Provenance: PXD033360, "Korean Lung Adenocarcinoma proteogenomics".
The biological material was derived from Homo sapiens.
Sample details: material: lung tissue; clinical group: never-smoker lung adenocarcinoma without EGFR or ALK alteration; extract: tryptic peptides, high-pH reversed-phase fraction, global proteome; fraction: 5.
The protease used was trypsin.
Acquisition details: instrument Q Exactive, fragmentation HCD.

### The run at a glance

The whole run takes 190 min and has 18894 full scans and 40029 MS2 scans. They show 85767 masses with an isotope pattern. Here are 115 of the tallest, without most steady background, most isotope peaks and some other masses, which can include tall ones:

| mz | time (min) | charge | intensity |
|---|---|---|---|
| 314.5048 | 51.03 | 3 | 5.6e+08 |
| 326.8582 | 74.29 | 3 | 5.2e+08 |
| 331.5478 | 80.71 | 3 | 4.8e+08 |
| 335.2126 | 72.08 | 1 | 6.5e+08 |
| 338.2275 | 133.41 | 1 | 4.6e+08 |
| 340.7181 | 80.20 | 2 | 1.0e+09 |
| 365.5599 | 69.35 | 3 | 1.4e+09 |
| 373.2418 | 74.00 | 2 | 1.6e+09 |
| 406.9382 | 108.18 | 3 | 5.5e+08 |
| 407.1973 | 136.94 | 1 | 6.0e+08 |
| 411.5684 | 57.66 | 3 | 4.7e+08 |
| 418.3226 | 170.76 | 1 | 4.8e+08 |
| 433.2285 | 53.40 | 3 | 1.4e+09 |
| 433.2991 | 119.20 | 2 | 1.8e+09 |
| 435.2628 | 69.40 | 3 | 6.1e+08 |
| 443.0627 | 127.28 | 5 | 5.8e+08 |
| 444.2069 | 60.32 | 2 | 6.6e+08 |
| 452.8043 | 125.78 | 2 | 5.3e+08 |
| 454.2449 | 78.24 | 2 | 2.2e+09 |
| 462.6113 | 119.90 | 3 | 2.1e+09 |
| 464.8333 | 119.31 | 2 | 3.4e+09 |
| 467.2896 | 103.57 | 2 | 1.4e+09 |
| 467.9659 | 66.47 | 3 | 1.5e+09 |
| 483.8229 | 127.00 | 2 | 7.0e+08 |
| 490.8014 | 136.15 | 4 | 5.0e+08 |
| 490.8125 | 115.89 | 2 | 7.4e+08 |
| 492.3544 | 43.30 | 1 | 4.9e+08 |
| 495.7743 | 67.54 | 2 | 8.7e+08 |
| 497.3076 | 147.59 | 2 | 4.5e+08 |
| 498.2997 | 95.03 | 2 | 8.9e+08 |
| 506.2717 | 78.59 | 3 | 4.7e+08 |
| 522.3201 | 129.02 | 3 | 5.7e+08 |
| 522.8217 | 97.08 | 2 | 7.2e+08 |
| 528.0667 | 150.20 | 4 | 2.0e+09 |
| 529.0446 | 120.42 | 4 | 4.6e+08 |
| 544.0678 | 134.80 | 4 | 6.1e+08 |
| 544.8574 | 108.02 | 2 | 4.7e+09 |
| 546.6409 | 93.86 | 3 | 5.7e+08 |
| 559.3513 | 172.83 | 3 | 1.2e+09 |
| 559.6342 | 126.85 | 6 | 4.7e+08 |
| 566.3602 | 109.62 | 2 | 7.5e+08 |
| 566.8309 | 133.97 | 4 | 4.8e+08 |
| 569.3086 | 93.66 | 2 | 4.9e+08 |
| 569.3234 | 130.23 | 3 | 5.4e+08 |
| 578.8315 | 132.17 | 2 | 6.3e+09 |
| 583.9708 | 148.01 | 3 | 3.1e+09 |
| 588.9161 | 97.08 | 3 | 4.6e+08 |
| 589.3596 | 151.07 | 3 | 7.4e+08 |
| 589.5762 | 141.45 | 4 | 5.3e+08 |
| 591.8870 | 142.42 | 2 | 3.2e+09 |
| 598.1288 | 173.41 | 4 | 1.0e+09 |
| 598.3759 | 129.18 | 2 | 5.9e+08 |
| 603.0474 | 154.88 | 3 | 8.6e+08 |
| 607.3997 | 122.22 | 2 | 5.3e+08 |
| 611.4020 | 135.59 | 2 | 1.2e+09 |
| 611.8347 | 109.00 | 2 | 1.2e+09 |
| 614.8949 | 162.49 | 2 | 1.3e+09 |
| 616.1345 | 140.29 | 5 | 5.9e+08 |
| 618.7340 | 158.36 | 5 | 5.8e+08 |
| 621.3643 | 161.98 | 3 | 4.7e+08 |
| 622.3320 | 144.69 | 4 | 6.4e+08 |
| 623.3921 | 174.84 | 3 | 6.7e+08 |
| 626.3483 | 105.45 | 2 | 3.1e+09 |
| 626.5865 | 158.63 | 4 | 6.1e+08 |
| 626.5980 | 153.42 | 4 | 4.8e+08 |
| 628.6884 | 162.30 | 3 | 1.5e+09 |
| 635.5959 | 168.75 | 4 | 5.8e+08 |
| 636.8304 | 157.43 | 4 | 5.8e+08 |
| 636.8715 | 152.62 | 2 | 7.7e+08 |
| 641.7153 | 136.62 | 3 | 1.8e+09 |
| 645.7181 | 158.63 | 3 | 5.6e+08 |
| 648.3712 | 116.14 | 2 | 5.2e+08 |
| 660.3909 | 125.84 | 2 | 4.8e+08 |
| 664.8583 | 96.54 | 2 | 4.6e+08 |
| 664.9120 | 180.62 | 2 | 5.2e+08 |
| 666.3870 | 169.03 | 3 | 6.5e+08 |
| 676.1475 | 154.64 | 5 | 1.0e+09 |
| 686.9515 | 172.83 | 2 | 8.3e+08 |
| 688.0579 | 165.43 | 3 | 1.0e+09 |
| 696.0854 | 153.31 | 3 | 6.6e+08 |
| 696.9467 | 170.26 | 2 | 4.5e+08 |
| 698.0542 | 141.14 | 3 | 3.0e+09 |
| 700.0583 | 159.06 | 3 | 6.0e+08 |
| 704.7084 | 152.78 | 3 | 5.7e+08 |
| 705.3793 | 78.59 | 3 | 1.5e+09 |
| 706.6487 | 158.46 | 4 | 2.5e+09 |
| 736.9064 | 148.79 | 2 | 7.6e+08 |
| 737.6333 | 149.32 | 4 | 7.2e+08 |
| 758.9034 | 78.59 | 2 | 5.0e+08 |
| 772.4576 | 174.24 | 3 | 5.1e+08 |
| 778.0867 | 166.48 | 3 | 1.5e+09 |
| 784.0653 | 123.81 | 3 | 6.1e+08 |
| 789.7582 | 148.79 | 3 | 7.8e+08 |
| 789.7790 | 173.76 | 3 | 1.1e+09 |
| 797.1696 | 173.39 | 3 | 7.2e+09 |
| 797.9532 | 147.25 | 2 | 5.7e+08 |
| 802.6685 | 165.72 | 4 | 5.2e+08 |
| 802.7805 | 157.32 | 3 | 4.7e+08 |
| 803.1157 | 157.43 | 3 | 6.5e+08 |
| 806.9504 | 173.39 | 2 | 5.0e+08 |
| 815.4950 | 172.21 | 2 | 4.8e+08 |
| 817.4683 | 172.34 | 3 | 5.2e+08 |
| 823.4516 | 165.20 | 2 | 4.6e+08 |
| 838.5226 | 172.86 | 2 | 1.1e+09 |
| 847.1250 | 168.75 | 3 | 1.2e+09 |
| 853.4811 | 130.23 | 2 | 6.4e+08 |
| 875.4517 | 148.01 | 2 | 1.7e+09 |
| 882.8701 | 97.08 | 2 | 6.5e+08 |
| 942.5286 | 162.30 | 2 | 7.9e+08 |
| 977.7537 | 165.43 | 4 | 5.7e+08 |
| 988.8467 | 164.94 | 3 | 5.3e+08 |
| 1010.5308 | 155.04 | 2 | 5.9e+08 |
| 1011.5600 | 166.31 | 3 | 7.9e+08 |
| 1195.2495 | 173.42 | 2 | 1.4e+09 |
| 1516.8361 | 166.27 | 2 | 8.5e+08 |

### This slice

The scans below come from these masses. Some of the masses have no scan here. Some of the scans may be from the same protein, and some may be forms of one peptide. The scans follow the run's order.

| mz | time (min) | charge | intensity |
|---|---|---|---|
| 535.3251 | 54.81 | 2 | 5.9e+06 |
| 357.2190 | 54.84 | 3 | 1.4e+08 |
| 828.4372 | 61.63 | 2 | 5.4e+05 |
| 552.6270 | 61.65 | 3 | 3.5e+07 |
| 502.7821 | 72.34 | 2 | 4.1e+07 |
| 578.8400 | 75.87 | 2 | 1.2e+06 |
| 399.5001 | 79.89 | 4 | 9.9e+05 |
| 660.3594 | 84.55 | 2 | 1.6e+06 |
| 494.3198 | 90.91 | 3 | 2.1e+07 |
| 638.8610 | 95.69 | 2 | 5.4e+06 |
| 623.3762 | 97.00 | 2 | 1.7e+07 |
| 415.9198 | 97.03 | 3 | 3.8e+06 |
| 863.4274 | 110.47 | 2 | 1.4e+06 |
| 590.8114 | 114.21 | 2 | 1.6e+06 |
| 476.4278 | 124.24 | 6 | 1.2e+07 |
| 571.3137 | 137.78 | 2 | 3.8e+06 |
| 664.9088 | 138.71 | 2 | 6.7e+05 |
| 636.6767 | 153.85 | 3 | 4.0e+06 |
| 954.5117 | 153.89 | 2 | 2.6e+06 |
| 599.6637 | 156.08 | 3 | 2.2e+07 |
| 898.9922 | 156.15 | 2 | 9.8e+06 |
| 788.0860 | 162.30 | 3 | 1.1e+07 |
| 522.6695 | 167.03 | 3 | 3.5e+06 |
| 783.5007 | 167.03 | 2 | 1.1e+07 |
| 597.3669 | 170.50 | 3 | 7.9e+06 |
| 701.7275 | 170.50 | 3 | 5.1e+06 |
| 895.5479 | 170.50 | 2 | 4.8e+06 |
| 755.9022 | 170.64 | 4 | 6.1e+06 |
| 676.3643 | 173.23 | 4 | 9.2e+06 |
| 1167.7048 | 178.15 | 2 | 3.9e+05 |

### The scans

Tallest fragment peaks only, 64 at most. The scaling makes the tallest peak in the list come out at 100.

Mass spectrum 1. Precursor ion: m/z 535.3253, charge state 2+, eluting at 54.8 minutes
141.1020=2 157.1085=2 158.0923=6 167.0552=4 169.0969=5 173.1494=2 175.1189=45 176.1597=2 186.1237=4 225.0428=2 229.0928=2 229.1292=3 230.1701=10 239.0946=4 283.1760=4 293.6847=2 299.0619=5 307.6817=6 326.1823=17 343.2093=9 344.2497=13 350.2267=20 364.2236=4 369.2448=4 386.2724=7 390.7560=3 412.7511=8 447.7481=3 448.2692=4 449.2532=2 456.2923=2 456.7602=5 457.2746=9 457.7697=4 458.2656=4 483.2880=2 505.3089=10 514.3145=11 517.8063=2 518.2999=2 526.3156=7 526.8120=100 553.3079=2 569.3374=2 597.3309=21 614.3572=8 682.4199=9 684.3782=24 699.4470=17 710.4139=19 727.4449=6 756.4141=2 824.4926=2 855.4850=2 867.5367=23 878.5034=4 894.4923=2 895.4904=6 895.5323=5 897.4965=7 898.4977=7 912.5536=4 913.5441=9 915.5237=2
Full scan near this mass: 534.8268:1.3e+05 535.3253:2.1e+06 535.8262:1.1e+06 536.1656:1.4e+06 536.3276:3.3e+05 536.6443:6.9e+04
Possible peptides:
  [TMT6plex]-RGGNLPAR, probability 95%
Marked peaks:
- 141.1020: PA-28 internal
- 157.1085: y1-18
- 158.0923: y1-17
- 169.0969: PA internal
- 175.1189: y1
- 229.0928: GGN internal
- 229.1292: y2-17
- 230.1701: intact tag
- 307.6817: b4^2
- 326.1823: y3-17
- 343.2093: y3
- 364.2236: b5^2
- 386.2724: b1
- 412.7511: b6^2
- 448.2692: b7^2
- 456.2923: y4
- 483.2880: b3-17
- 526.3156: prec-18^2
- 526.8120: prec-17^2
- 553.3079: y5-17
- 597.3309: b4-17
- 614.3572: b4
- 684.3782: y7
- 699.4470: a5
- 710.4139: b5-17
- 727.4449: b5
- 824.4926: b6
- 867.5367: a7
- 878.5034: b7-17
- 895.5323: b7

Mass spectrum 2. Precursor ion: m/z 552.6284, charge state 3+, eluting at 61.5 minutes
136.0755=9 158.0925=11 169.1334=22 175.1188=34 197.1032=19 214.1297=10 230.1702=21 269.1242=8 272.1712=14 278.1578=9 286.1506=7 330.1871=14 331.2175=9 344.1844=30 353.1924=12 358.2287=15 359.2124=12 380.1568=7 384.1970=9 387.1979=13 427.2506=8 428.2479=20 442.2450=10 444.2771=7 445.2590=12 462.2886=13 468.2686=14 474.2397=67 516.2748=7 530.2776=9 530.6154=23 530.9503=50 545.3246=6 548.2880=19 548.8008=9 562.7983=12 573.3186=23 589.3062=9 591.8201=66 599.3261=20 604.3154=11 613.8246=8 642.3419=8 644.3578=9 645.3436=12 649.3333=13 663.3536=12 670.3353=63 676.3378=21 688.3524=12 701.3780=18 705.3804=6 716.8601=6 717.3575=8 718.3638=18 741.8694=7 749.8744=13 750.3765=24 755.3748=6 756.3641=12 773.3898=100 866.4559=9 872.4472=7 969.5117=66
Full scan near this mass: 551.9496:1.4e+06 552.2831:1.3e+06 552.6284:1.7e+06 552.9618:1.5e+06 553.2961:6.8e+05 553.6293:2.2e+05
Possible peptides:
  [TMT6plex]-EDGRPVPSGTQQR, probability 99%
Marked peaks:
- 158.0925: y1-17
- 175.1188: y1
- 214.1297: GR internal
- 230.1702: intact tag
- 286.1506: y2-17
- 331.2175: a1
- 344.1844: b4^2
- 359.2124: b1
- 384.1970: b5-17^2
- 387.1979: y7^2
- 442.2450: b6^2
- 474.2397: b2
- 562.7983: b9^2
- 589.3062: y5
- 591.8201: y11^2
- 604.3154: b10-18^2
- 649.3333: y12^2
- 670.3353: b4-17
- 676.3378: y6
- 755.3748: y7-18
- 756.3641: y7-17
- 773.3898: y7
- 866.4559: b6-17
- 969.5117: y9
Likely interfering peptide: [TMT6plex]-GASQAGM[Oxidation]TGYGRPR, charge 3, m/z 551.95; its peaks: y2 272.1712, b2 358.2287, b3 445.2590, b4 573.3186, b5 644.3578, b6 701.3780, y6 705.3804

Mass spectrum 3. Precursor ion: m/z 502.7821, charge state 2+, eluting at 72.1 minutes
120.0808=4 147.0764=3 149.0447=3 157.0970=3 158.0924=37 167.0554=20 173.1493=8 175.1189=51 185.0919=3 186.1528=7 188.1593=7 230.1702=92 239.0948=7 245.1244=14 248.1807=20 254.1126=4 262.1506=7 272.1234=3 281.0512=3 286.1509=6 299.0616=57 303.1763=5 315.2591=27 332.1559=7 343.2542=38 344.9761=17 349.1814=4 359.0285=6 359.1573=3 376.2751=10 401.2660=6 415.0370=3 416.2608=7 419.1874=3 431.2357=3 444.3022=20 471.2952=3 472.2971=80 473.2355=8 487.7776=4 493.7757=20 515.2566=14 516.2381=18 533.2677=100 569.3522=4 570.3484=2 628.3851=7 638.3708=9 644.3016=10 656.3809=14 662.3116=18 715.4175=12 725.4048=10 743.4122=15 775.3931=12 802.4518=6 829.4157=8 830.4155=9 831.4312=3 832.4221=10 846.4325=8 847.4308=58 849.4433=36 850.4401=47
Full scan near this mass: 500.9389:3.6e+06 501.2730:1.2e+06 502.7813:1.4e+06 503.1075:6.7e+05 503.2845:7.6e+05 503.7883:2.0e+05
Possible peptides:
  [TMT6plex]-IEPSSSR, probability 99%
Marked peaks:
- 157.0970: PS-28 internal
- 158.0924: y1-17
- 175.1189: y1
- 185.0919: PS internal
- 230.1702: intact tag
- 245.1244: y2-17
- 254.1126: PSS-18 internal
- 262.1506: y2
- 272.1234: PSS internal
- 315.2591: a1
- 332.1559: y3-17
- 343.2542: b1
- 349.1814: y3
- 359.1573: PSSS internal
- 419.1874: y4-17
- 444.3022: a2
- 472.2971: b2
- 493.7757: prec-18^2
- 515.2566: y5-18
- 516.2381: y5-17
- 533.2677: y5
- 569.3522: b3
- 628.3851: a4
- 638.3708: b4-18
- 644.3016: y6-18
- 656.3809: b4
- 662.3116: y6
- 715.4175: a5
- 725.4048: b5-18
- 743.4122: b5

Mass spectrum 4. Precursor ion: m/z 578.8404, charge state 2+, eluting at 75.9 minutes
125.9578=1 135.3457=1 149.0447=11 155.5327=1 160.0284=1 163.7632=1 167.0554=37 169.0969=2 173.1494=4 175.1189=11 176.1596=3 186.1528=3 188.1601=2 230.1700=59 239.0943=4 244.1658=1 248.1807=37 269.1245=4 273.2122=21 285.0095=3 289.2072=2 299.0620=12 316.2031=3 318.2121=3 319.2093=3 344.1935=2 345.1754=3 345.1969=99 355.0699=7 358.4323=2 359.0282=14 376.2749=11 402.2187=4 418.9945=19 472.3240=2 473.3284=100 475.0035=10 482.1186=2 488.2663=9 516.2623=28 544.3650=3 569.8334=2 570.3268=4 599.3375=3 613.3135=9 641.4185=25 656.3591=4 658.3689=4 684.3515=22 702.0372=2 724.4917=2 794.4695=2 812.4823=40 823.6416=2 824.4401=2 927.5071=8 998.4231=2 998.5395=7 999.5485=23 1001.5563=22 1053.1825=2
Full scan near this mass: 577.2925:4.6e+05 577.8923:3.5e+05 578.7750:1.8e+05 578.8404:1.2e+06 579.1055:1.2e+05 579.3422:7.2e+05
Possible peptides:
  [TMT6plex]-N[Deamidated]GNPAPK[TMT6plex], probability 99%
Marked peaks:
- 169.0969: PA internal
- 230.1700: intact tag
- 269.1245: GNP internal
- 345.1969: b1
- 376.2749: y1
- 402.2187: b2
- 473.3284: y2
- 488.2663: a3
- 516.2623: b3
- 544.3650: y3
- 569.8334: prec-18^2
- 570.3268: prec-17^2
- 613.3135: b4
- 641.4185: y4
- 656.3591: a5
- 684.3515: b5
- 812.4823: y6

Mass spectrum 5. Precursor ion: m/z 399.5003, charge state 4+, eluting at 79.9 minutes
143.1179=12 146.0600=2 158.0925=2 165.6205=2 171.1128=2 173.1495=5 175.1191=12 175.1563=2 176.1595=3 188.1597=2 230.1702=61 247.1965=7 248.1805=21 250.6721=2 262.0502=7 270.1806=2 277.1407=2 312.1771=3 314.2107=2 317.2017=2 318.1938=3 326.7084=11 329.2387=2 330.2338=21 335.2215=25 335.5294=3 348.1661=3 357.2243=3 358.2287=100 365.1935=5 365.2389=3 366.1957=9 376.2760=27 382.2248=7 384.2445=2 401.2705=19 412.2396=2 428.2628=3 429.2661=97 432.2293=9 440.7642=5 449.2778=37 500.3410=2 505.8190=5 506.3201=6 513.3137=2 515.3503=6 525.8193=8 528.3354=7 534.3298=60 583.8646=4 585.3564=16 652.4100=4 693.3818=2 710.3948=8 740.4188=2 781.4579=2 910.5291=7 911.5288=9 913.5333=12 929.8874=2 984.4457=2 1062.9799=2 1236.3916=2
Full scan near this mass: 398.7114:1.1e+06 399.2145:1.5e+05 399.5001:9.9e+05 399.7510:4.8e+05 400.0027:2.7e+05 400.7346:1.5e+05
Possible peptides:
  [TMT6plex]-QAVGLVEHRK[TMT6plex], probability 99%
Marked peaks:
- 143.1179: AV-28 internal
- 171.1128: AV internal
- 230.1702: intact tag
- 270.1806: VGL internal
- 326.7084: y3-17^2
- 330.2338: a1
- 335.2215: y3^2
- 358.2287: b1
- 376.2760: y1
- 401.2705: a2
- 412.2396: b2-17
- 429.2661: b2
- 440.7642: y5-17^2
- 449.2778: y5^2
- 500.3410: a3
- 505.8190: y6^2
- 506.3201: y6^2 M+1
- 515.3503: y2-17
- 525.8193: y7-17^2
- 528.3354: b3
- 534.3298: y7^2
- 583.8646: y8^2
- 585.3564: b4
- 652.4100: y3-17
- 781.4579: y4-17

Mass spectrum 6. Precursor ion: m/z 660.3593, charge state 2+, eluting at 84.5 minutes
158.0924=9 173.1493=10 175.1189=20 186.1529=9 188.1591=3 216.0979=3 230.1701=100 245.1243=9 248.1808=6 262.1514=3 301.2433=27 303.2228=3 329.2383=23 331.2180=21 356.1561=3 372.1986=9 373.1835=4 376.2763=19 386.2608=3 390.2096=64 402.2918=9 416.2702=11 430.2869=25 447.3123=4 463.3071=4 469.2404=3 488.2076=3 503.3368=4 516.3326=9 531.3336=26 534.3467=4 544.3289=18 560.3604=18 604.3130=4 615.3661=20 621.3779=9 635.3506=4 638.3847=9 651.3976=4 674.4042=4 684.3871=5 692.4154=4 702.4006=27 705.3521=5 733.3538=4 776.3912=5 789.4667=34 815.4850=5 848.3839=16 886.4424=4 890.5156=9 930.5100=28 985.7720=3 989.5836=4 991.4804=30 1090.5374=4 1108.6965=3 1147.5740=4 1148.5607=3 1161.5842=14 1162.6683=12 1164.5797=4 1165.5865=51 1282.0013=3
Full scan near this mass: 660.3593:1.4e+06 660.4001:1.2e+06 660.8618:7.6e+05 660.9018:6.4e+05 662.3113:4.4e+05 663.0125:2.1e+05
Possible peptides:
  [TMT6plex]-VSQASIDQSR, probability 99%
Marked peaks:
- 158.0924: y1-17
- 175.1189: y1
- 216.0979: SQ internal
- 230.1701: intact tag
- 245.1243: y2-17
- 262.1514: y2
- 301.2433: a1
- 329.2383: b1
- 372.1986: y3-18
- 373.1835: y3-17
- 390.2096: y3
- 416.2702: b2
- 488.2076: y4-17
- 516.3326: a3
- 544.3289: b3
- 615.3661: b4
- 674.4042: a5
- 684.3871: b5-18
- 702.4006: b5
- 705.3521: y6
- 776.3912: y7
- 815.4850: b6
- 886.4424: y8-18
- 930.5100: b7
- 991.4804: y9

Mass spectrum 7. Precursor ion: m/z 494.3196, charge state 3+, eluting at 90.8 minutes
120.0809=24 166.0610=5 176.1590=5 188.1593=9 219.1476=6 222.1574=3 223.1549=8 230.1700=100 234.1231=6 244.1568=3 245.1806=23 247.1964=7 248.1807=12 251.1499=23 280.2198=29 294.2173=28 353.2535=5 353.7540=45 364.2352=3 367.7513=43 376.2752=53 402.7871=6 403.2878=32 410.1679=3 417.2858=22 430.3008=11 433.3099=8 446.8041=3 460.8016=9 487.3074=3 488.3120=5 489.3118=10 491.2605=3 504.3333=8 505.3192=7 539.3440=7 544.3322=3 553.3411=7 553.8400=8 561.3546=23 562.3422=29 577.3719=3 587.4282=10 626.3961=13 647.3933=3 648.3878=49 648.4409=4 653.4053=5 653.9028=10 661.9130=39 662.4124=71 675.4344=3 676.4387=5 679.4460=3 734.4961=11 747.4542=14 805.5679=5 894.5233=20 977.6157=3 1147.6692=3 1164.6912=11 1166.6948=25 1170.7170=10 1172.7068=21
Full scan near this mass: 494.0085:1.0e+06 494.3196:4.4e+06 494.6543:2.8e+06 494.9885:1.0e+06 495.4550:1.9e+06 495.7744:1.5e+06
Possible peptides:
  [TMT6plex]-K[TMT6plex]FVSGQK[TMT6plex], probability 99%
Marked peaks:
- 120.0809: imm. F
- 230.1700: intact tag
- 244.1568: y2-17^2
- 294.2173: b1^2
- 367.7513: b2^2
- 376.2752: y1
- 417.2858: b3^2
- 460.8016: b4^2
- 487.3074: y2-17
- 488.3120: prec-18^3
- 489.3118: b5^2
- 504.3333: y2
- 544.3322: y3-17
- 553.3411: b6^2
- 553.8400: b6^2 M+1
- 561.3546: y3
- 587.4282: b1
- 648.3878: y4
- 734.4961: b2
- 747.4542: y5
- 805.5679: a3
- 894.5233: y6
- 977.6157: b5

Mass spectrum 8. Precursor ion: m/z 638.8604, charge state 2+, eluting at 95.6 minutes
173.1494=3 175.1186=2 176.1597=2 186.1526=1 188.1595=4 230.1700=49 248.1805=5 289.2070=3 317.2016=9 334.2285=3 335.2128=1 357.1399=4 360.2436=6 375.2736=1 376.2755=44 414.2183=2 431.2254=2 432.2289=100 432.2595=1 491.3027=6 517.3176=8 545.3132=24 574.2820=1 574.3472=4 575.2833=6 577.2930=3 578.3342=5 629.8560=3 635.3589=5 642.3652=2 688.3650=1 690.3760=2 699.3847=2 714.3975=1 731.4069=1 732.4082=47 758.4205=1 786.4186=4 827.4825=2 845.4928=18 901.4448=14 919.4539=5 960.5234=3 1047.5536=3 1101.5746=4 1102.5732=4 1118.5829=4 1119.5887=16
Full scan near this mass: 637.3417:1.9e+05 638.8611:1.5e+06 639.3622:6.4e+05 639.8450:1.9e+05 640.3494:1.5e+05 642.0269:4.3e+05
Possible peptides:
  [TMT6plex]-SDLPGSDK[TMT6plex], probability 99%
Marked peaks:
- 230.1700: intact tag
- 289.2070: a1
- 317.2016: b1
- 357.1399: PGSD internal
- 376.2755: y1
- 414.2183: b2-18
- 432.2289: b2
- 491.3027: y2
- 517.3176: a3
- 545.3132: b3
- 578.3342: y3
- 629.8560: prec-18^2
- 635.3589: y4
- 642.3652: b4
- 699.3847: b5
- 714.3975: y5-18
- 732.4082: y5
- 758.4205: a6
- 786.4186: b6
- 827.4825: y6-18
- 845.4928: y6
- 901.4448: b7
- 960.5234: y7

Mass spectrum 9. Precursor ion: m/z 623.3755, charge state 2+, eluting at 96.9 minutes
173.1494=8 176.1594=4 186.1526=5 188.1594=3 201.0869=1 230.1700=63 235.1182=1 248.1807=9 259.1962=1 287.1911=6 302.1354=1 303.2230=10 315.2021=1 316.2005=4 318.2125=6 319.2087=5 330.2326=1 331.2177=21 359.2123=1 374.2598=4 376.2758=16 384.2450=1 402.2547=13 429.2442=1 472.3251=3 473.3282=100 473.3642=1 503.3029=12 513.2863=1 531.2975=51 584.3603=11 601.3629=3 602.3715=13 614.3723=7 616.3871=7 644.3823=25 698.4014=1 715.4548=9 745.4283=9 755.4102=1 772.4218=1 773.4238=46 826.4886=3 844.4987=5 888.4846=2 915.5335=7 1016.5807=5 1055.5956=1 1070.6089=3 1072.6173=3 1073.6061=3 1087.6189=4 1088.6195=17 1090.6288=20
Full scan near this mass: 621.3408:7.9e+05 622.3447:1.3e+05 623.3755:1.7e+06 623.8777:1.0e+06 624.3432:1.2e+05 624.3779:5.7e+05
Possible peptides:
  [TMT6plex]-TAEIEPK[TMT6plex], probability 99%
Marked peaks:
- 201.0869: AE internal
- 230.1700: intact tag
- 303.2230: a1
- 331.2177: b1
- 374.2598: a2
- 376.2758: y1
- 384.2450: b2-18
- 402.2547: b2
- 473.3282: y2
- 503.3029: a3
- 513.2863: b3-18
- 531.2975: b3
- 584.3603: y3-18
- 602.3715: y3
- 614.3723: prec-18^2
- 616.3871: a4
- 644.3823: b4
- 715.4548: y4
- 745.4283: a5
- 755.4102: b5-18
- 773.4238: b5
- 826.4886: y5-18
- 844.4987: y5
- 915.5335: y6

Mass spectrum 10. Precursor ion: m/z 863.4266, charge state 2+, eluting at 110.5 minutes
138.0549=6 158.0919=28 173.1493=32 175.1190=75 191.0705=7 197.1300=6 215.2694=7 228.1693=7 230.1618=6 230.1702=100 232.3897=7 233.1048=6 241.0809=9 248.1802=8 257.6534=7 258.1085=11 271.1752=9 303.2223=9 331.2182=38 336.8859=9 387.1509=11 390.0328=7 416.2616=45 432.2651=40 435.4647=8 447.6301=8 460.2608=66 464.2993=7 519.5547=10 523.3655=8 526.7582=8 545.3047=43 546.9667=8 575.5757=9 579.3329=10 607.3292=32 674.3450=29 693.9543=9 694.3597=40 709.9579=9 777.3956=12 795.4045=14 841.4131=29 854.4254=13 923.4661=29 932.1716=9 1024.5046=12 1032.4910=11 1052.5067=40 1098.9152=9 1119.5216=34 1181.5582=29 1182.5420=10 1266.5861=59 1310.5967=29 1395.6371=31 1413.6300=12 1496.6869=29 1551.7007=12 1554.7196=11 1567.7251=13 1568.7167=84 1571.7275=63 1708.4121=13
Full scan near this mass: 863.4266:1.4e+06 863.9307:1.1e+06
Possible peptides:
  [TMT6plex]-TEFSTQEEEQLR, probability 99%
Marked peaks:
- 158.0919: y1-17
- 175.1190: y1
- 230.1702: intact tag
- 258.1085: QE internal
- 271.1752: y2-17
- 303.2223: a1
- 331.2182: b1
- 387.1509: QEE internal
- 416.2616: y3
- 432.2651: a2
- 460.2608: b2
- 545.3047: y4
- 579.3329: a3
- 607.3292: b3
- 674.3450: y5
- 694.3597: b4
- 777.3956: b5-18
- 795.4045: b5
- 854.4254: prec-18^2
- 923.4661: b6
- 1032.4910: y8
- 1052.5067: b7
- 1119.5216: y9
- 1181.5582: b8
- 1266.5861: y10
- 1310.5967: b9
- 1395.6371: y11

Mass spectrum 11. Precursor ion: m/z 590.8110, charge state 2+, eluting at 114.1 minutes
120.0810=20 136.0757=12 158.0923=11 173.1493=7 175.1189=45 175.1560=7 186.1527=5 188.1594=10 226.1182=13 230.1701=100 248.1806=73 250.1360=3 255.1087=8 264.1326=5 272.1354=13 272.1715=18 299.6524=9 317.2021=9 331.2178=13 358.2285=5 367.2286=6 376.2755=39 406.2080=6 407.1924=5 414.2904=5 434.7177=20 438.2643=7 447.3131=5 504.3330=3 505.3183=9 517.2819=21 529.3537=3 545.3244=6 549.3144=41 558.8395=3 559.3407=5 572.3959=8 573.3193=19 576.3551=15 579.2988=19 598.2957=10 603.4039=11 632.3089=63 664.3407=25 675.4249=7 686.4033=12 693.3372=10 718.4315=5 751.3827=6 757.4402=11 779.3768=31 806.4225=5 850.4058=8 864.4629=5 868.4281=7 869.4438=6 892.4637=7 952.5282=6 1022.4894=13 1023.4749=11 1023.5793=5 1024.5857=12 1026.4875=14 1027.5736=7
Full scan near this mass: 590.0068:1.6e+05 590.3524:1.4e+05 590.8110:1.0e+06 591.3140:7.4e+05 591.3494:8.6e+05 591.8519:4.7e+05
Possible peptides:
  [TMT6plex]-TADDFLNR, probability 99%
Marked peaks:
- 120.0810: imm. F
- 158.0923: y1-17
- 175.1189: y1
- 230.1701: intact tag
- 272.1354: y2-17
- 331.2178: b1
- 517.2819: b3
- 549.3144: y4
- 632.3089: b4
- 664.3407: y5
- 751.3827: a5
- 779.3768: b5
- 850.4058: y7
- 864.4629: a6
- 892.4637: b6

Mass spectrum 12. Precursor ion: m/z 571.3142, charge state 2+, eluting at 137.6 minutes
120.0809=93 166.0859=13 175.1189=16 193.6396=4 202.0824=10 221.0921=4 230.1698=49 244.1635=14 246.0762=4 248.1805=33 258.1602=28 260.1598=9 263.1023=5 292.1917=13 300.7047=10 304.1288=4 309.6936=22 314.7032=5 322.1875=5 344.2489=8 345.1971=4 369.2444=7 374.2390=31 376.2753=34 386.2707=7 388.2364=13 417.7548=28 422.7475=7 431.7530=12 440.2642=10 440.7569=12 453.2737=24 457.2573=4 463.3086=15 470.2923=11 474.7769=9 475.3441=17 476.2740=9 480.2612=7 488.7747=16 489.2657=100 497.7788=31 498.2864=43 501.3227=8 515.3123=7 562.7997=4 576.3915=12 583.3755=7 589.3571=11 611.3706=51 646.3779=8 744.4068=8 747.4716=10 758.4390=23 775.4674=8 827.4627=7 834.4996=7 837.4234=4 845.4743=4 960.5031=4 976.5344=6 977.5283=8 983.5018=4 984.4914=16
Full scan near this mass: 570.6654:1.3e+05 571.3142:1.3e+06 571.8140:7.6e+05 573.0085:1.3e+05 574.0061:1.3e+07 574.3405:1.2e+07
Possible peptides:
  [TMT6plex]-REIFSNF, probability 90%
Marked peaks:
- 120.0809: imm. F
- 166.0859: y1
- 230.1698: intact tag
- 263.1023: y2-17
- 386.2707: b1
- 388.2364: b4^2
- 422.7475: b5-18^2
- 431.7530: b5^2
- 480.2612: b6-17^2
- 488.7747: b6^2
- 498.2864: b2-17
- 515.3123: b2
- 562.7997: prec-17^2
- 611.3706: b3-17
- 747.4716: a4
- 758.4390: b4-17
- 775.4674: b4
- 845.4743: b5-17
- 976.5344: b6

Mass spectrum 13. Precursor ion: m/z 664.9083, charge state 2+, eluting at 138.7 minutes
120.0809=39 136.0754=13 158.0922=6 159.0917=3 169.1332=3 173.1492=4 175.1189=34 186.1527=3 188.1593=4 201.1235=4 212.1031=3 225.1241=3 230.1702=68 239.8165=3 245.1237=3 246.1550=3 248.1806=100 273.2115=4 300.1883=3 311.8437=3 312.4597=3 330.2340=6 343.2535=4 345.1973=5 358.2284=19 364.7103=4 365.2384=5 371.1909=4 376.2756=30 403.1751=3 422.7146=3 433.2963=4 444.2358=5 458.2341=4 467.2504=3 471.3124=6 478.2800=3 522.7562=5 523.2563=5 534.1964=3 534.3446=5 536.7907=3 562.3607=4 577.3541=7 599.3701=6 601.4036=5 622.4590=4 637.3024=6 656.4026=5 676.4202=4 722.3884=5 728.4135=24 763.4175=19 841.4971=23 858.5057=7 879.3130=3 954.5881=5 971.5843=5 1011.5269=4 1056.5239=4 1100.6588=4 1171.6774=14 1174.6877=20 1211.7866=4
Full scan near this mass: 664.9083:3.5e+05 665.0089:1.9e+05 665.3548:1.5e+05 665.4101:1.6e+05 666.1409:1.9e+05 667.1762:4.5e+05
Possible peptides:
  [TMT6plex]-QIQELIISR, probability 99%
Marked peaks:
- 158.0922: y1-17
- 175.1189: y1
- 230.1702: intact tag
- 245.1237: y2-17
- 330.2340: a1
- 358.2284: b1
- 371.1909: IQE internal
- 471.3124: b2
- 599.3701: b3
- 601.4036: y5
- 728.4135: b4
- 841.4971: b5
- 858.5057: y7
- 954.5881: b6
- 971.5843: y8

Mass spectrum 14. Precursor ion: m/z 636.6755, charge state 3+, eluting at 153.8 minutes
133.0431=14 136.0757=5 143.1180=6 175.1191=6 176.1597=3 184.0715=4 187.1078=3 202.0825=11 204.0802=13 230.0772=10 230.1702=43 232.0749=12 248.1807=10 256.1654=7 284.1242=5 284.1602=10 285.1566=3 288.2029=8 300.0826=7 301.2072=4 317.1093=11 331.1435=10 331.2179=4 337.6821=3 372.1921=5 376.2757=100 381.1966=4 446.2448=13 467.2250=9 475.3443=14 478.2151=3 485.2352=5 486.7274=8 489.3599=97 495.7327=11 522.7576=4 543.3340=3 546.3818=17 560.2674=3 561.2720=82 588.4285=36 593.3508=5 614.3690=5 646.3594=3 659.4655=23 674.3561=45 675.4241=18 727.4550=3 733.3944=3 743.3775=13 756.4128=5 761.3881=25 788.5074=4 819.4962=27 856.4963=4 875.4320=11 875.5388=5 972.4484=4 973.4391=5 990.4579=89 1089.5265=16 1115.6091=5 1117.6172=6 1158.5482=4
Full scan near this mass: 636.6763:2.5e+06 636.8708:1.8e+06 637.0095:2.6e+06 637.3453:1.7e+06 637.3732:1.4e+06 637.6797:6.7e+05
Possible peptides:
  [TMT6plex]-TDDLSNDVC[Carbamidomethyl]AVLK[TMT6plex], probability 99%
Marked peaks:
- 133.0431: imm. C(cam)
- 184.0715: SN-18 internal
- 202.0825: SN internal
- 204.0802: C[Carbamidomethyl]A-28 internal
- 230.0772: ND internal
- 230.1702: intact tag
- 232.0749: C[Carbamidomethyl]A internal
- 317.1093: SND internal
- 331.1435: VC[Carbamidomethyl]A internal
- 331.2179: b1
- 376.2757: y1
- 446.2448: b2
- 489.3599: y2
- 561.2720: b3
- 588.4285: y3
- 646.3594: a4
- 659.4655: y4
- 674.3561: b4
- 733.3944: a5
- 743.3775: b5-18
- 761.3881: b5
- 819.4962: y5
- 875.4320: b6
- 972.4484: b7-18
- 973.4391: b7-17
- 990.4579: b7
- 1089.5265: b8

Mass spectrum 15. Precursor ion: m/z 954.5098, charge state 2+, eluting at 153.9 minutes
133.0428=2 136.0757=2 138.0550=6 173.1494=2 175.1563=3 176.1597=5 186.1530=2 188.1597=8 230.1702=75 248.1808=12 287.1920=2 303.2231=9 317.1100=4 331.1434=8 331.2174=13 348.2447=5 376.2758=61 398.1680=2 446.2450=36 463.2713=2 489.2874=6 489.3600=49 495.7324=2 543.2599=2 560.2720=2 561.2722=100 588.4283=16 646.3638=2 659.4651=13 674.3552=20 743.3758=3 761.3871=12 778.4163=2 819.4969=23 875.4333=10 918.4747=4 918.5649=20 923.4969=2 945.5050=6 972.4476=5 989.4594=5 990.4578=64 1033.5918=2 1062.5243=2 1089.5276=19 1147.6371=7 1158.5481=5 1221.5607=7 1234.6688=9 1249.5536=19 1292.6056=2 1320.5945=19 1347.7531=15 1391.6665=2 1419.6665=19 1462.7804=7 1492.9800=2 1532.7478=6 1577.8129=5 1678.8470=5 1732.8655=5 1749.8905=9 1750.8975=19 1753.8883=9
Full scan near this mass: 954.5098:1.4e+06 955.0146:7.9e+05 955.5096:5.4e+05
The same neutral mass as scan 14, at another charge and at about the same time. Recurring here: that scan's b6, b7, b8, y1, y2, y3, y4 and y5.
Possible peptides:
  [TMT6plex]-TDDLSNDVC[Carbamidomethyl]AVLK[TMT6plex], probability 99%
Marked peaks:
- 133.0428: imm. C(cam)
- 230.1702: intact tag
- 303.2231: a1
- 317.1100: SND internal
- 331.1434: VC[Carbamidomethyl]A internal
- 331.2174: b1
- 376.2758: y1
- 446.2450: b2
- 489.3600: y2
- 543.2599: b3-18
- 561.2722: b3
- 588.4283: y3
- 646.3638: a4
- 659.4651: y4
- 674.3552: b4
- 743.3758: b5-18
- 761.3871: b5
- 819.4969: y5
- 875.4333: b6
- 918.5649: y6
- 945.5050: prec-18^2
- 972.4476: b7-18
- 990.4578: b7
- 1033.5918: y7
- 1089.5276: b8
- 1147.6371: y8
- 1221.5607: a9
- 1234.6688: y9
- 1249.5536: b9
- 1292.6056: a10
- 1320.5945: b10
- 1347.7531: y10
- 1391.6665: a11
- 1419.6665: b11
- 1462.7804: y11
- 1532.7478: b12
- 1577.8129: y12

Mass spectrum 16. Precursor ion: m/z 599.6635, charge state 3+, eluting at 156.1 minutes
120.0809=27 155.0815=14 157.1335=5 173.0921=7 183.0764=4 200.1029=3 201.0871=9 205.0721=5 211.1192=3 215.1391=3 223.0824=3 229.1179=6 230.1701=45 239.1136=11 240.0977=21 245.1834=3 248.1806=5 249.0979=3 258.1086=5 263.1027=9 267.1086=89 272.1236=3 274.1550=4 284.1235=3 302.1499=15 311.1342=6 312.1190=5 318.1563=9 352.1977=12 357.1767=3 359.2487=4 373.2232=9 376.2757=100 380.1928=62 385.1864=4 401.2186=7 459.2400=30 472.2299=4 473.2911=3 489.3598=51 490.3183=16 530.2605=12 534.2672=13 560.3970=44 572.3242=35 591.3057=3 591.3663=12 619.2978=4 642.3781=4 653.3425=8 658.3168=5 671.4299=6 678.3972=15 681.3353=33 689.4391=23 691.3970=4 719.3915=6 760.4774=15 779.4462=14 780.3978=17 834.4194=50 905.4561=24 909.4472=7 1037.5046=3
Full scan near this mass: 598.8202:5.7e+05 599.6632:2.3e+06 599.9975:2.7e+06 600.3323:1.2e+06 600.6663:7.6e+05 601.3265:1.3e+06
Possible peptides:
  [TMT6plex]-GGDLFDAITSTNK[TMT6plex], probability 99%
Marked peaks:
- 120.0809: imm. F
- 230.1701: intact tag
- 359.2487: y1-17
- 376.2757: y1
- 459.2400: b3
- 473.2911: y2-17
- 490.3183: y2
- 572.3242: b4
- 591.3663: y3
- 678.3972: y4
- 691.3970: a5
- 719.3915: b5
- 779.4462: y5
- 834.4194: b6
- 905.4561: b7

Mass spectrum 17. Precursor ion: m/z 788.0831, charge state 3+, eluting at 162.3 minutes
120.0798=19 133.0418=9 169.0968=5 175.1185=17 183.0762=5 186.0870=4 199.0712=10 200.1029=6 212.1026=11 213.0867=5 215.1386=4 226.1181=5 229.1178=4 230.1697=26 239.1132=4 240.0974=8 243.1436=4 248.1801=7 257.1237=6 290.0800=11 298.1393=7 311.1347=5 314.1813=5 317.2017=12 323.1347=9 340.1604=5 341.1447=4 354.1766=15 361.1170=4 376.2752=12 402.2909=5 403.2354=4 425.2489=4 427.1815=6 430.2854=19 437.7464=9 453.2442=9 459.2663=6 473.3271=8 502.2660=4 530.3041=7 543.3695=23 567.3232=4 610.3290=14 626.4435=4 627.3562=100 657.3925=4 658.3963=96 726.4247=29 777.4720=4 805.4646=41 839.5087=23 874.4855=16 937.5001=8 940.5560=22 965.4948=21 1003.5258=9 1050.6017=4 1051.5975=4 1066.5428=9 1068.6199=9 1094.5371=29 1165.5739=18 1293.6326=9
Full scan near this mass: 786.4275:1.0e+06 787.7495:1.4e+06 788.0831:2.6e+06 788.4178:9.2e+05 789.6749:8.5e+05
Possible peptides:
  [TMT6plex]-SLLDFC[Carbamidomethyl]EAQQTLVPAGQVR with an M+1 precursor, probability 98%
Marked peaks:
- 120.0798: imm. F
- 133.0418: imm. C(cam)
- 169.0968: PA internal
- 175.1185: y1
- 186.0870: GQ internal
- 200.1029: AQ internal
- 215.1386: TL internal
- 226.1181: PAG internal
- 229.1178: LD internal
- 230.1697: intact tag
- 257.1237: QQ internal
- 290.0800: C[Carbamidomethyl]E internal
- 314.1813: y6^2
- 317.2017: b1
- 354.1766: PAGQ internal
- 361.1170: C[Carbamidomethyl]EA internal
- 402.2909: a2
- 430.2854: b2
- 453.2442: PAGQV internal
- 459.2663: y4
- 530.3041: y5
- 543.3695: b3
- 610.3290: y6-17
- 627.3562: y6
- 658.3963: b4
- 726.4247: y7
- 777.4720: a5
- 805.4646: b5
- 839.5087: y8
- 937.5001: a6
- 940.5560: y9
- 965.4948: b6
- 1050.6017: y10-18
- 1051.5975: y10-17
- 1066.5428: a7
- 1068.6199: y10
- 1094.5371: b7
- 1165.5739: b8
- 1293.6326: b9

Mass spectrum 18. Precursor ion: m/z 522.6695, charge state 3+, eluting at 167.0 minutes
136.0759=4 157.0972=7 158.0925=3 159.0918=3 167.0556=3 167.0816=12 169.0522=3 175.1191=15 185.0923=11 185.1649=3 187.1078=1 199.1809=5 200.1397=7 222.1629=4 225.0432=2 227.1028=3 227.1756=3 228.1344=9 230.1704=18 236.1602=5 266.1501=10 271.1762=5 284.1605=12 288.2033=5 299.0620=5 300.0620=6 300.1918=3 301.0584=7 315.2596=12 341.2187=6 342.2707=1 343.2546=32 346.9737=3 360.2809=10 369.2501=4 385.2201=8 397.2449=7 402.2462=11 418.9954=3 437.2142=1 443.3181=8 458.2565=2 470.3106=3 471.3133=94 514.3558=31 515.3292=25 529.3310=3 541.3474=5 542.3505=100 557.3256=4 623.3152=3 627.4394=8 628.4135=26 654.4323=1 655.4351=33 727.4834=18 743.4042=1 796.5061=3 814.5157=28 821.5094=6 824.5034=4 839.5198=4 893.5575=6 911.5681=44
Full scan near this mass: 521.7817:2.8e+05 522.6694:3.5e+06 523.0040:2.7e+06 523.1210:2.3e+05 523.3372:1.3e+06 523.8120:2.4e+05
Possible peptides:
  [TMT6plex]-IQALPSVLINIR, probability 99%
Marked peaks:
- 157.0972: PS-28 internal
- 158.0925: y1-17
- 167.0816: PS-18 internal
- 175.1191: y1
- 185.0923: PS internal
- 187.1078: SV internal
- 199.1809: LI-28 internal
- 200.1397: IN-28 internal
- 227.1756: LI internal
- 228.1344: IN internal
- 230.1704: intact tag
- 266.1501: PSV-18 internal
- 271.1762: y2-17
- 284.1605: PSV internal
- 288.2033: y2
- 300.1918: SVL internal
- 315.2596: a1
- 341.2187: LIN internal
- 343.2546: b1
- 385.2201: y3-17
- 397.2449: LPSV internal
- 402.2462: y3
- 443.3181: a2
- 471.3133: b2
- 514.3558: a3
- 515.3292: y4
- 542.3505: b3
- 627.4394: a4
- 628.4135: y5
- 655.4351: b4
- 727.4834: y6
- 796.5061: y7-18
- 814.5157: y7
- 821.5094: b6-18
- 839.5198: b6
- 893.5575: y8-18
- 911.5681: y8

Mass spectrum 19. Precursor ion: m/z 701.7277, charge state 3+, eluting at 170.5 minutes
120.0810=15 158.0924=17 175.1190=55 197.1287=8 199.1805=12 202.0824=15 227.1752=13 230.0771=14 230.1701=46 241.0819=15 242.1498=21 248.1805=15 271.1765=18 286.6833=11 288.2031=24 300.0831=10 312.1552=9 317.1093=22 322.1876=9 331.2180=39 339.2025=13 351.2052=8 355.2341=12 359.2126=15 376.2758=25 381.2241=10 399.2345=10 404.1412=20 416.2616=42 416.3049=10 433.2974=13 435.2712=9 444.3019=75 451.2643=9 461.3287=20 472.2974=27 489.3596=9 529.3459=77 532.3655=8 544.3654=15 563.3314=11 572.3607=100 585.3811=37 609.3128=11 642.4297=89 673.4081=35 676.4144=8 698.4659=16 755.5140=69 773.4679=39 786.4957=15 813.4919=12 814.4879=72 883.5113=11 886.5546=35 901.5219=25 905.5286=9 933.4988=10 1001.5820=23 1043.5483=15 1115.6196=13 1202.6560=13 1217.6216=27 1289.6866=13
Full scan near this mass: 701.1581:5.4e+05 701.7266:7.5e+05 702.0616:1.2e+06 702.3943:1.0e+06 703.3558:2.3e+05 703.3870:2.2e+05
Possible peptides:
  [TMT6plex]-TLQELSSNDMLLLQLR, probability 99%
Marked peaks:
- 158.0924: y1-17
- 175.1190: y1
- 199.1805: LL-28 internal
- 202.0824: SN internal
- 227.1752: LL internal
- 230.0771: ND internal
- 230.1701: intact tag
- 242.1498: LQ internal
- 271.1765: y2-17
- 288.2031: y2
- 317.1093: SND internal
- 331.2180: b1
- 355.2341: LLQ internal
- 399.2345: y3-17
- 404.1412: SSND internal
- 416.2616: y3
- 416.3049: a2
- 435.2712: y7-17^2
- 444.3019: b2
- 529.3459: y4
- 544.3654: a3
- 572.3607: b3
- 642.4297: y5
- 755.5140: y6
- 786.4957: a5
- 814.4879: b5
- 883.5113: b6-18
- 886.5546: y7
- 901.5219: b6
- 1001.5820: y8
- 1115.6196: y9
- 1202.6560: y10
- 1217.6216: b9
- 1289.6866: y11

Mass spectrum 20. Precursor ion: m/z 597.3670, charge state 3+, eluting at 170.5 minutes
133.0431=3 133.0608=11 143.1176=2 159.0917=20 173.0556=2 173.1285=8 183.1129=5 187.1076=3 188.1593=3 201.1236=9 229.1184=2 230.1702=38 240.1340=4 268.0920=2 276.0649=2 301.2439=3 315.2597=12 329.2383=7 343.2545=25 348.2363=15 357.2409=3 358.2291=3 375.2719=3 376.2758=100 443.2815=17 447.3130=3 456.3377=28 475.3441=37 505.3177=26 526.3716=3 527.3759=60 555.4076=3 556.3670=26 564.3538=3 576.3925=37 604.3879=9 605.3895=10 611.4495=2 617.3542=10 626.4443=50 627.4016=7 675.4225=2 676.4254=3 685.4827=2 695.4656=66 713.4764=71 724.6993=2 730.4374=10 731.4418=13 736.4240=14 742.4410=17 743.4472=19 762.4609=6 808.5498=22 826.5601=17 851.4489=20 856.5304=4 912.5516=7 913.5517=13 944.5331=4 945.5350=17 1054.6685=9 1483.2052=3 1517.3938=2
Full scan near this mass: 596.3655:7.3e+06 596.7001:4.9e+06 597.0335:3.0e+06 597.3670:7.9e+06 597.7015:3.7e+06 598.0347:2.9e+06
Possible peptides:
  [TMT6plex]-LLAVSLLDC[Carbamidomethyl]TVK[TMT6plex], probability 99%
Marked peaks:
- 133.0431: imm. C(cam)
- 173.1285: SL-28 internal
- 183.1129: SL-18 internal
- 187.1076: VS internal
- 201.1236: SL internal
- 229.1184: LD internal
- 230.1702: intact tag
- 276.0649: DC[Carbamidomethyl] internal
- 315.2597: a1
- 343.2545: b1
- 376.2758: y1
- 456.3377: b2
- 475.3441: y2
- 527.3759: b3
- 576.3925: y3
- 626.4443: b4
- 685.4827: a5
- 695.4656: b5-18
- 713.4764: b5
- 736.4240: y4
- 808.5498: b6-18
- 826.5601: b6
- 851.4489: y5
- 1054.6685: b8
Likely interfering peptide: [TMT6plex]-VNIWLGLSAVEK[TMT6plex], charge 3, m/z 596.37; its peaks: b2 443.2815, y2 505.3177, b3 556.3670, y3 604.3879, y4 675.4225, b4 742.4410, y5 762.4609, b6 912.5516

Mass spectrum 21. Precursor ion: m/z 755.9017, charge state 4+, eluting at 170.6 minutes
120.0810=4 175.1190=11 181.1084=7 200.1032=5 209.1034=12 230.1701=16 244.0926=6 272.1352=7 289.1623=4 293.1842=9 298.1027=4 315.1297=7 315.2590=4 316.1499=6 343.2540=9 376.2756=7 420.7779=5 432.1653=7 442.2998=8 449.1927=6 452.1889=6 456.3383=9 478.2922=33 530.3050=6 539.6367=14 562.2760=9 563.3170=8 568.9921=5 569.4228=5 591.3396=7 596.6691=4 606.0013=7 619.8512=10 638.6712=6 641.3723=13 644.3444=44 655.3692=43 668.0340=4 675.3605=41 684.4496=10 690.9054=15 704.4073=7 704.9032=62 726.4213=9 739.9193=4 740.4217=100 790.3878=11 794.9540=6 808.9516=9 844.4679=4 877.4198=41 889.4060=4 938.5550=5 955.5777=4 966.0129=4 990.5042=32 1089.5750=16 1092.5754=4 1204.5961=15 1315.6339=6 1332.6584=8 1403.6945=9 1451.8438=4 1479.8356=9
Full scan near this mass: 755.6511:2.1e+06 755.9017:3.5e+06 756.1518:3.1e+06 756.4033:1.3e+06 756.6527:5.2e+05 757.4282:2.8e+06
Possible peptides:
  [TMT6plex]-LLIDRDPEGAVAHAQDVISDLLC[Carbamidomethyl]NR with an M+1 precursor, probability 99%
Marked peaks:
- 175.1190: y1
- 181.1084: AH-28 internal
- 200.1032: AQ internal
- 209.1034: AH internal
- 230.1701: intact tag
- 244.0926: QD internal
- 272.1352: y2-17
- 289.1623: y2
- 315.1297: AQD internal
- 315.2590: a1
- 316.1499: ISD internal
- 343.2540: b1
- 420.7779: b5^2
- 432.1653: y3-17
- 449.1927: y3
- 452.1889: HAQD internal
- 456.3383: b2
- 478.2922: b6^2
- 539.6367: b13^3
- 562.2760: y4
- 563.3170: b14^3
- 569.4228: b3
- 591.3396: b8^2
- 606.0013: b15^3
- 619.8512: b9^2
- 644.3444: b16^3
- 655.3692: b10^2
- 675.3605: y5
- 684.4496: b4
- 704.9032: b11^2
- 740.4217: b12^2
- 790.3878: y6
- 808.9516: b13^2
- 844.4679: b14^2
- 877.4198: y7
- 938.5550: b6-17
- 955.5777: b6
- 966.0129: b16^2
- 990.5042: y8
- 1089.5750: y9
- 1204.5961: y10
- 1315.6339: y11-17
- 1332.6584: y11
- 1403.6945: y12
- 1451.8438: a12
- 1479.8356: b12

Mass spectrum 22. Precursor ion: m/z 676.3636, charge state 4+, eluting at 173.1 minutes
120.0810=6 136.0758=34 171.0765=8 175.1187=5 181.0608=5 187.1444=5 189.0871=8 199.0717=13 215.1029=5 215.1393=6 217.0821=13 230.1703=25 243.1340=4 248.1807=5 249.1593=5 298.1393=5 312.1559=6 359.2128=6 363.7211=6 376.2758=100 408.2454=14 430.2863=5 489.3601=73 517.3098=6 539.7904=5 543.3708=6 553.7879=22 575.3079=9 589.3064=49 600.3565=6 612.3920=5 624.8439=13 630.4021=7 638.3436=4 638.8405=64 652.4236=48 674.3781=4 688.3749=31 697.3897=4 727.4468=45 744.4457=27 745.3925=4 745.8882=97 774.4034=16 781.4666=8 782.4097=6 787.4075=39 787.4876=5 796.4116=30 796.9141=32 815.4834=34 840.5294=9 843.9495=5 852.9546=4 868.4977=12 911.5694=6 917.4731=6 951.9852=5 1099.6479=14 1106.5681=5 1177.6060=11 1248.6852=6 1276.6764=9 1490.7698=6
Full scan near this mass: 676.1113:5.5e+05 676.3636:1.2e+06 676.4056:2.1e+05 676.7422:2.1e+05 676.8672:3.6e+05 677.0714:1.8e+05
Possible peptides:
  [TMT6plex]-EFREVSEAVVDTLESEYLK[TMT6plex] with an M+1 precursor, probability 99%
Marked peaks:
- 120.0810: imm. F
- 136.0758: imm. Y
- 187.1444: TL-28 internal
- 189.0871: SE-28 internal
- 199.0717: SE-18 internal
- 215.1029: VD internal
- 215.1393: TL internal
- 217.0821: SE internal
- 230.1703: intact tag
- 243.1340: LE internal
- 359.2128: b1
- 376.2758: y1
- 489.3601: y2
- 553.7879: b7^2
- 589.3064: b8^2
- 638.8405: b9^2
- 652.4236: y3
- 688.3749: b10^2
- 745.8882: b11^2
- 774.4034: b4-17
- 781.4666: y4
- 787.4075: b12-18^2
- 796.4116: b12^2
- 796.9141: b12^2 M+1
- 843.9495: b13-18^2
- 852.9546: b13^2
- 868.4977: y5
- 917.4731: b14^2
- 951.9852: b15-18^2
- 1106.5681: b7
- 1177.6060: b8
- 1248.6852: a9
- 1276.6764: b9
- 1490.7698: b11

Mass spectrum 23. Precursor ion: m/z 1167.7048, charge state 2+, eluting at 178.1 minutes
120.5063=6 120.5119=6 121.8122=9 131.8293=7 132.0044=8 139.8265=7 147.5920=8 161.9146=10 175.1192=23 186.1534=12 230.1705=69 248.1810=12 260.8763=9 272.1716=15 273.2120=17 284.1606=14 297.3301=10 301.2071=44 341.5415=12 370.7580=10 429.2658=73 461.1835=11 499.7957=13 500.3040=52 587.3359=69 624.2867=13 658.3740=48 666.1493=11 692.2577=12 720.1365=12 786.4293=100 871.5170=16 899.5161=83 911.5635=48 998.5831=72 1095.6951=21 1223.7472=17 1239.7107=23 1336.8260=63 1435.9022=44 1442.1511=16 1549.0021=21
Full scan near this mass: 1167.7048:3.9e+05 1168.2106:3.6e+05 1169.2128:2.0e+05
Possible peptides:
  [TMT6plex]-AQASAQLVIQALPSVLINIR, probability 99%
Marked peaks:
- 175.1192: y1
- 230.1705: intact tag
- 273.2120: a1
- 284.1606: PSV internal
- 301.2071: b1
- 429.2658: b2
- 500.3040: b3
- 587.3359: b4
- 658.3740: b5
- 786.4293: b6
- 871.5170: a7
- 899.5161: b7
- 911.5635: y8
- 998.5831: b8
- 1095.6951: y10
- 1223.7472: y11
- 1336.8260: y12
- 1435.9022: y13

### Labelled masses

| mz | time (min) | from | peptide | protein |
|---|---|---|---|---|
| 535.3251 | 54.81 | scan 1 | [TMT6plex]-RGGNLPAR | HSPG2 |
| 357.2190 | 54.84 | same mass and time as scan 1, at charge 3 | [TMT6plex]-RGGNLPAR | HSPG2 |
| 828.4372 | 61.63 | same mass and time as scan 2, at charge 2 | [TMT6plex]-EDGRPVPSGTQQR | HSPG2 |
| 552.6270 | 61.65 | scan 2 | [TMT6plex]-EDGRPVPSGTQQR | HSPG2 |
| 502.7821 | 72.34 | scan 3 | [TMT6plex]-IEPSSSR | HSPG2 |
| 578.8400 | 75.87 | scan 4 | [TMT6plex]-N[Deamidated]GNPAPK[TMT6plex] | BCAM |
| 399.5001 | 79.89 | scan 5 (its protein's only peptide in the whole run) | [TMT6plex]-QAVGLVEHRK[TMT6plex] | URI1 (rests on one peptide) |
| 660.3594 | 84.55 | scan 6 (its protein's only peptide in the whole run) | [TMT6plex]-VSQASIDQSR | PTGS2 (rests on one peptide) |
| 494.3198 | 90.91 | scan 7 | [TMT6plex]-K[TMT6plex]FVSGQK[TMT6plex] | UQCRC2 |
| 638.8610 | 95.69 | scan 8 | [TMT6plex]-SDLPGSDK[TMT6plex] | NHERF2 |
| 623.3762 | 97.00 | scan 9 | [TMT6plex]-TAEIEPK[TMT6plex] | BCAM |
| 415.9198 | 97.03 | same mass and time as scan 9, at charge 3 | [TMT6plex]-TAEIEPK[TMT6plex] | BCAM |
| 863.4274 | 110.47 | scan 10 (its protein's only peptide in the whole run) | [TMT6plex]-TEFSTQEEEQLR | PHYHD1 (rests on one peptide) |
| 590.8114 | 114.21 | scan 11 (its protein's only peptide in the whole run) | [TMT6plex]-TADDFLNR | CCNH (rests on one peptide) |
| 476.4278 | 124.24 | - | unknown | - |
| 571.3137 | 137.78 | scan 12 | [TMT6plex]-REIFSNF | NHERF2 |
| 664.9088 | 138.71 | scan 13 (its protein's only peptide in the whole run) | [TMT6plex]-QIQELIISR | DSTYK (rests on one peptide) |
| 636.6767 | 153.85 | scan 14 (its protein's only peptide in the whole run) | [TMT6plex]-TDDLSNDVC[Carbamidomethyl]AVLK[TMT6plex] | PKN2 (rests on one peptide) |
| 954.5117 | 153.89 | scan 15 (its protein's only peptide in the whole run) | [TMT6plex]-TDDLSNDVC[Carbamidomethyl]AVLK[TMT6plex] | PKN2 (rests on one peptide) |
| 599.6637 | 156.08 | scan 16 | [TMT6plex]-GGDLFDAITSTNK[TMT6plex] | DCLK1 |
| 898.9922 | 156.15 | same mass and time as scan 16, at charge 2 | [TMT6plex]-GGDLFDAITSTNK[TMT6plex] | DCLK1 |
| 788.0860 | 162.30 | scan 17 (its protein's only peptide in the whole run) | [TMT6plex]-SLLDFC[Carbamidomethyl]EAQQTLVPAGQVR with an M+1 precursor | HELZ2 (rests on one peptide) |
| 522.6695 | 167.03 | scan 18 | [TMT6plex]-IQALPSVLINIR | HSPG2 |
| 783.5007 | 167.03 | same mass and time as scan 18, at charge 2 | [TMT6plex]-IQALPSVLINIR | HSPG2 |
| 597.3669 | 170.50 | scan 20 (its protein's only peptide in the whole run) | [TMT6plex]-LLAVSLLDC[Carbamidomethyl]TVK[TMT6plex] | WDR3 (rests on one peptide) |
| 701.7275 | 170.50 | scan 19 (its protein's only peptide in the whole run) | [TMT6plex]-TLQELSSNDMLLLQLR | ARL14EP (rests on one peptide) |
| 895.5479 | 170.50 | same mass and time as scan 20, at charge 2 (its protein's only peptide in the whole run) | [TMT6plex]-LLAVSLLDC[Carbamidomethyl]TVK[TMT6plex] | WDR3 (rests on one peptide) |
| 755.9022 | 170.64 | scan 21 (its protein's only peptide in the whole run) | [TMT6plex]-LLIDRDPEGAVAHAQDVISDLLC[Carbamidomethyl]NR with an M+1 precursor | POLD1 (rests on one peptide) |
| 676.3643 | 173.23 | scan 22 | [TMT6plex]-EFREVSEAVVDTLESEYLK[TMT6plex] with an M+1 precursor | HSPG2 |
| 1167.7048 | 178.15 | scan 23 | [TMT6plex]-AQASAQLVIQALPSVLINIR | HSPG2 |

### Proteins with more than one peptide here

- Scans 1, 2, 3, 18, 22 and 23: 6 peptides of Basement membrane-specific heparan sulfate proteoglycan core protein (HSPG2, P98160). These scans cover residues 107-125, 1713-1725, 2831-2837, 2863-2870 and 3475-3494 of its 4391 residues.
- Scans 4 and 9: 2 peptides of Basal cell adhesion molecule (BCAM, P50895). These scans cover residues 176-182 and 452-458 of its 628 residues.
- Scans 8 and 12: 2 peptides of Na(+)/H(+) exchange regulatory cofactor NHE-RF2 (NHERF2, Q15599). These scans cover residues 275-282 and 331-337 of its 337 residues.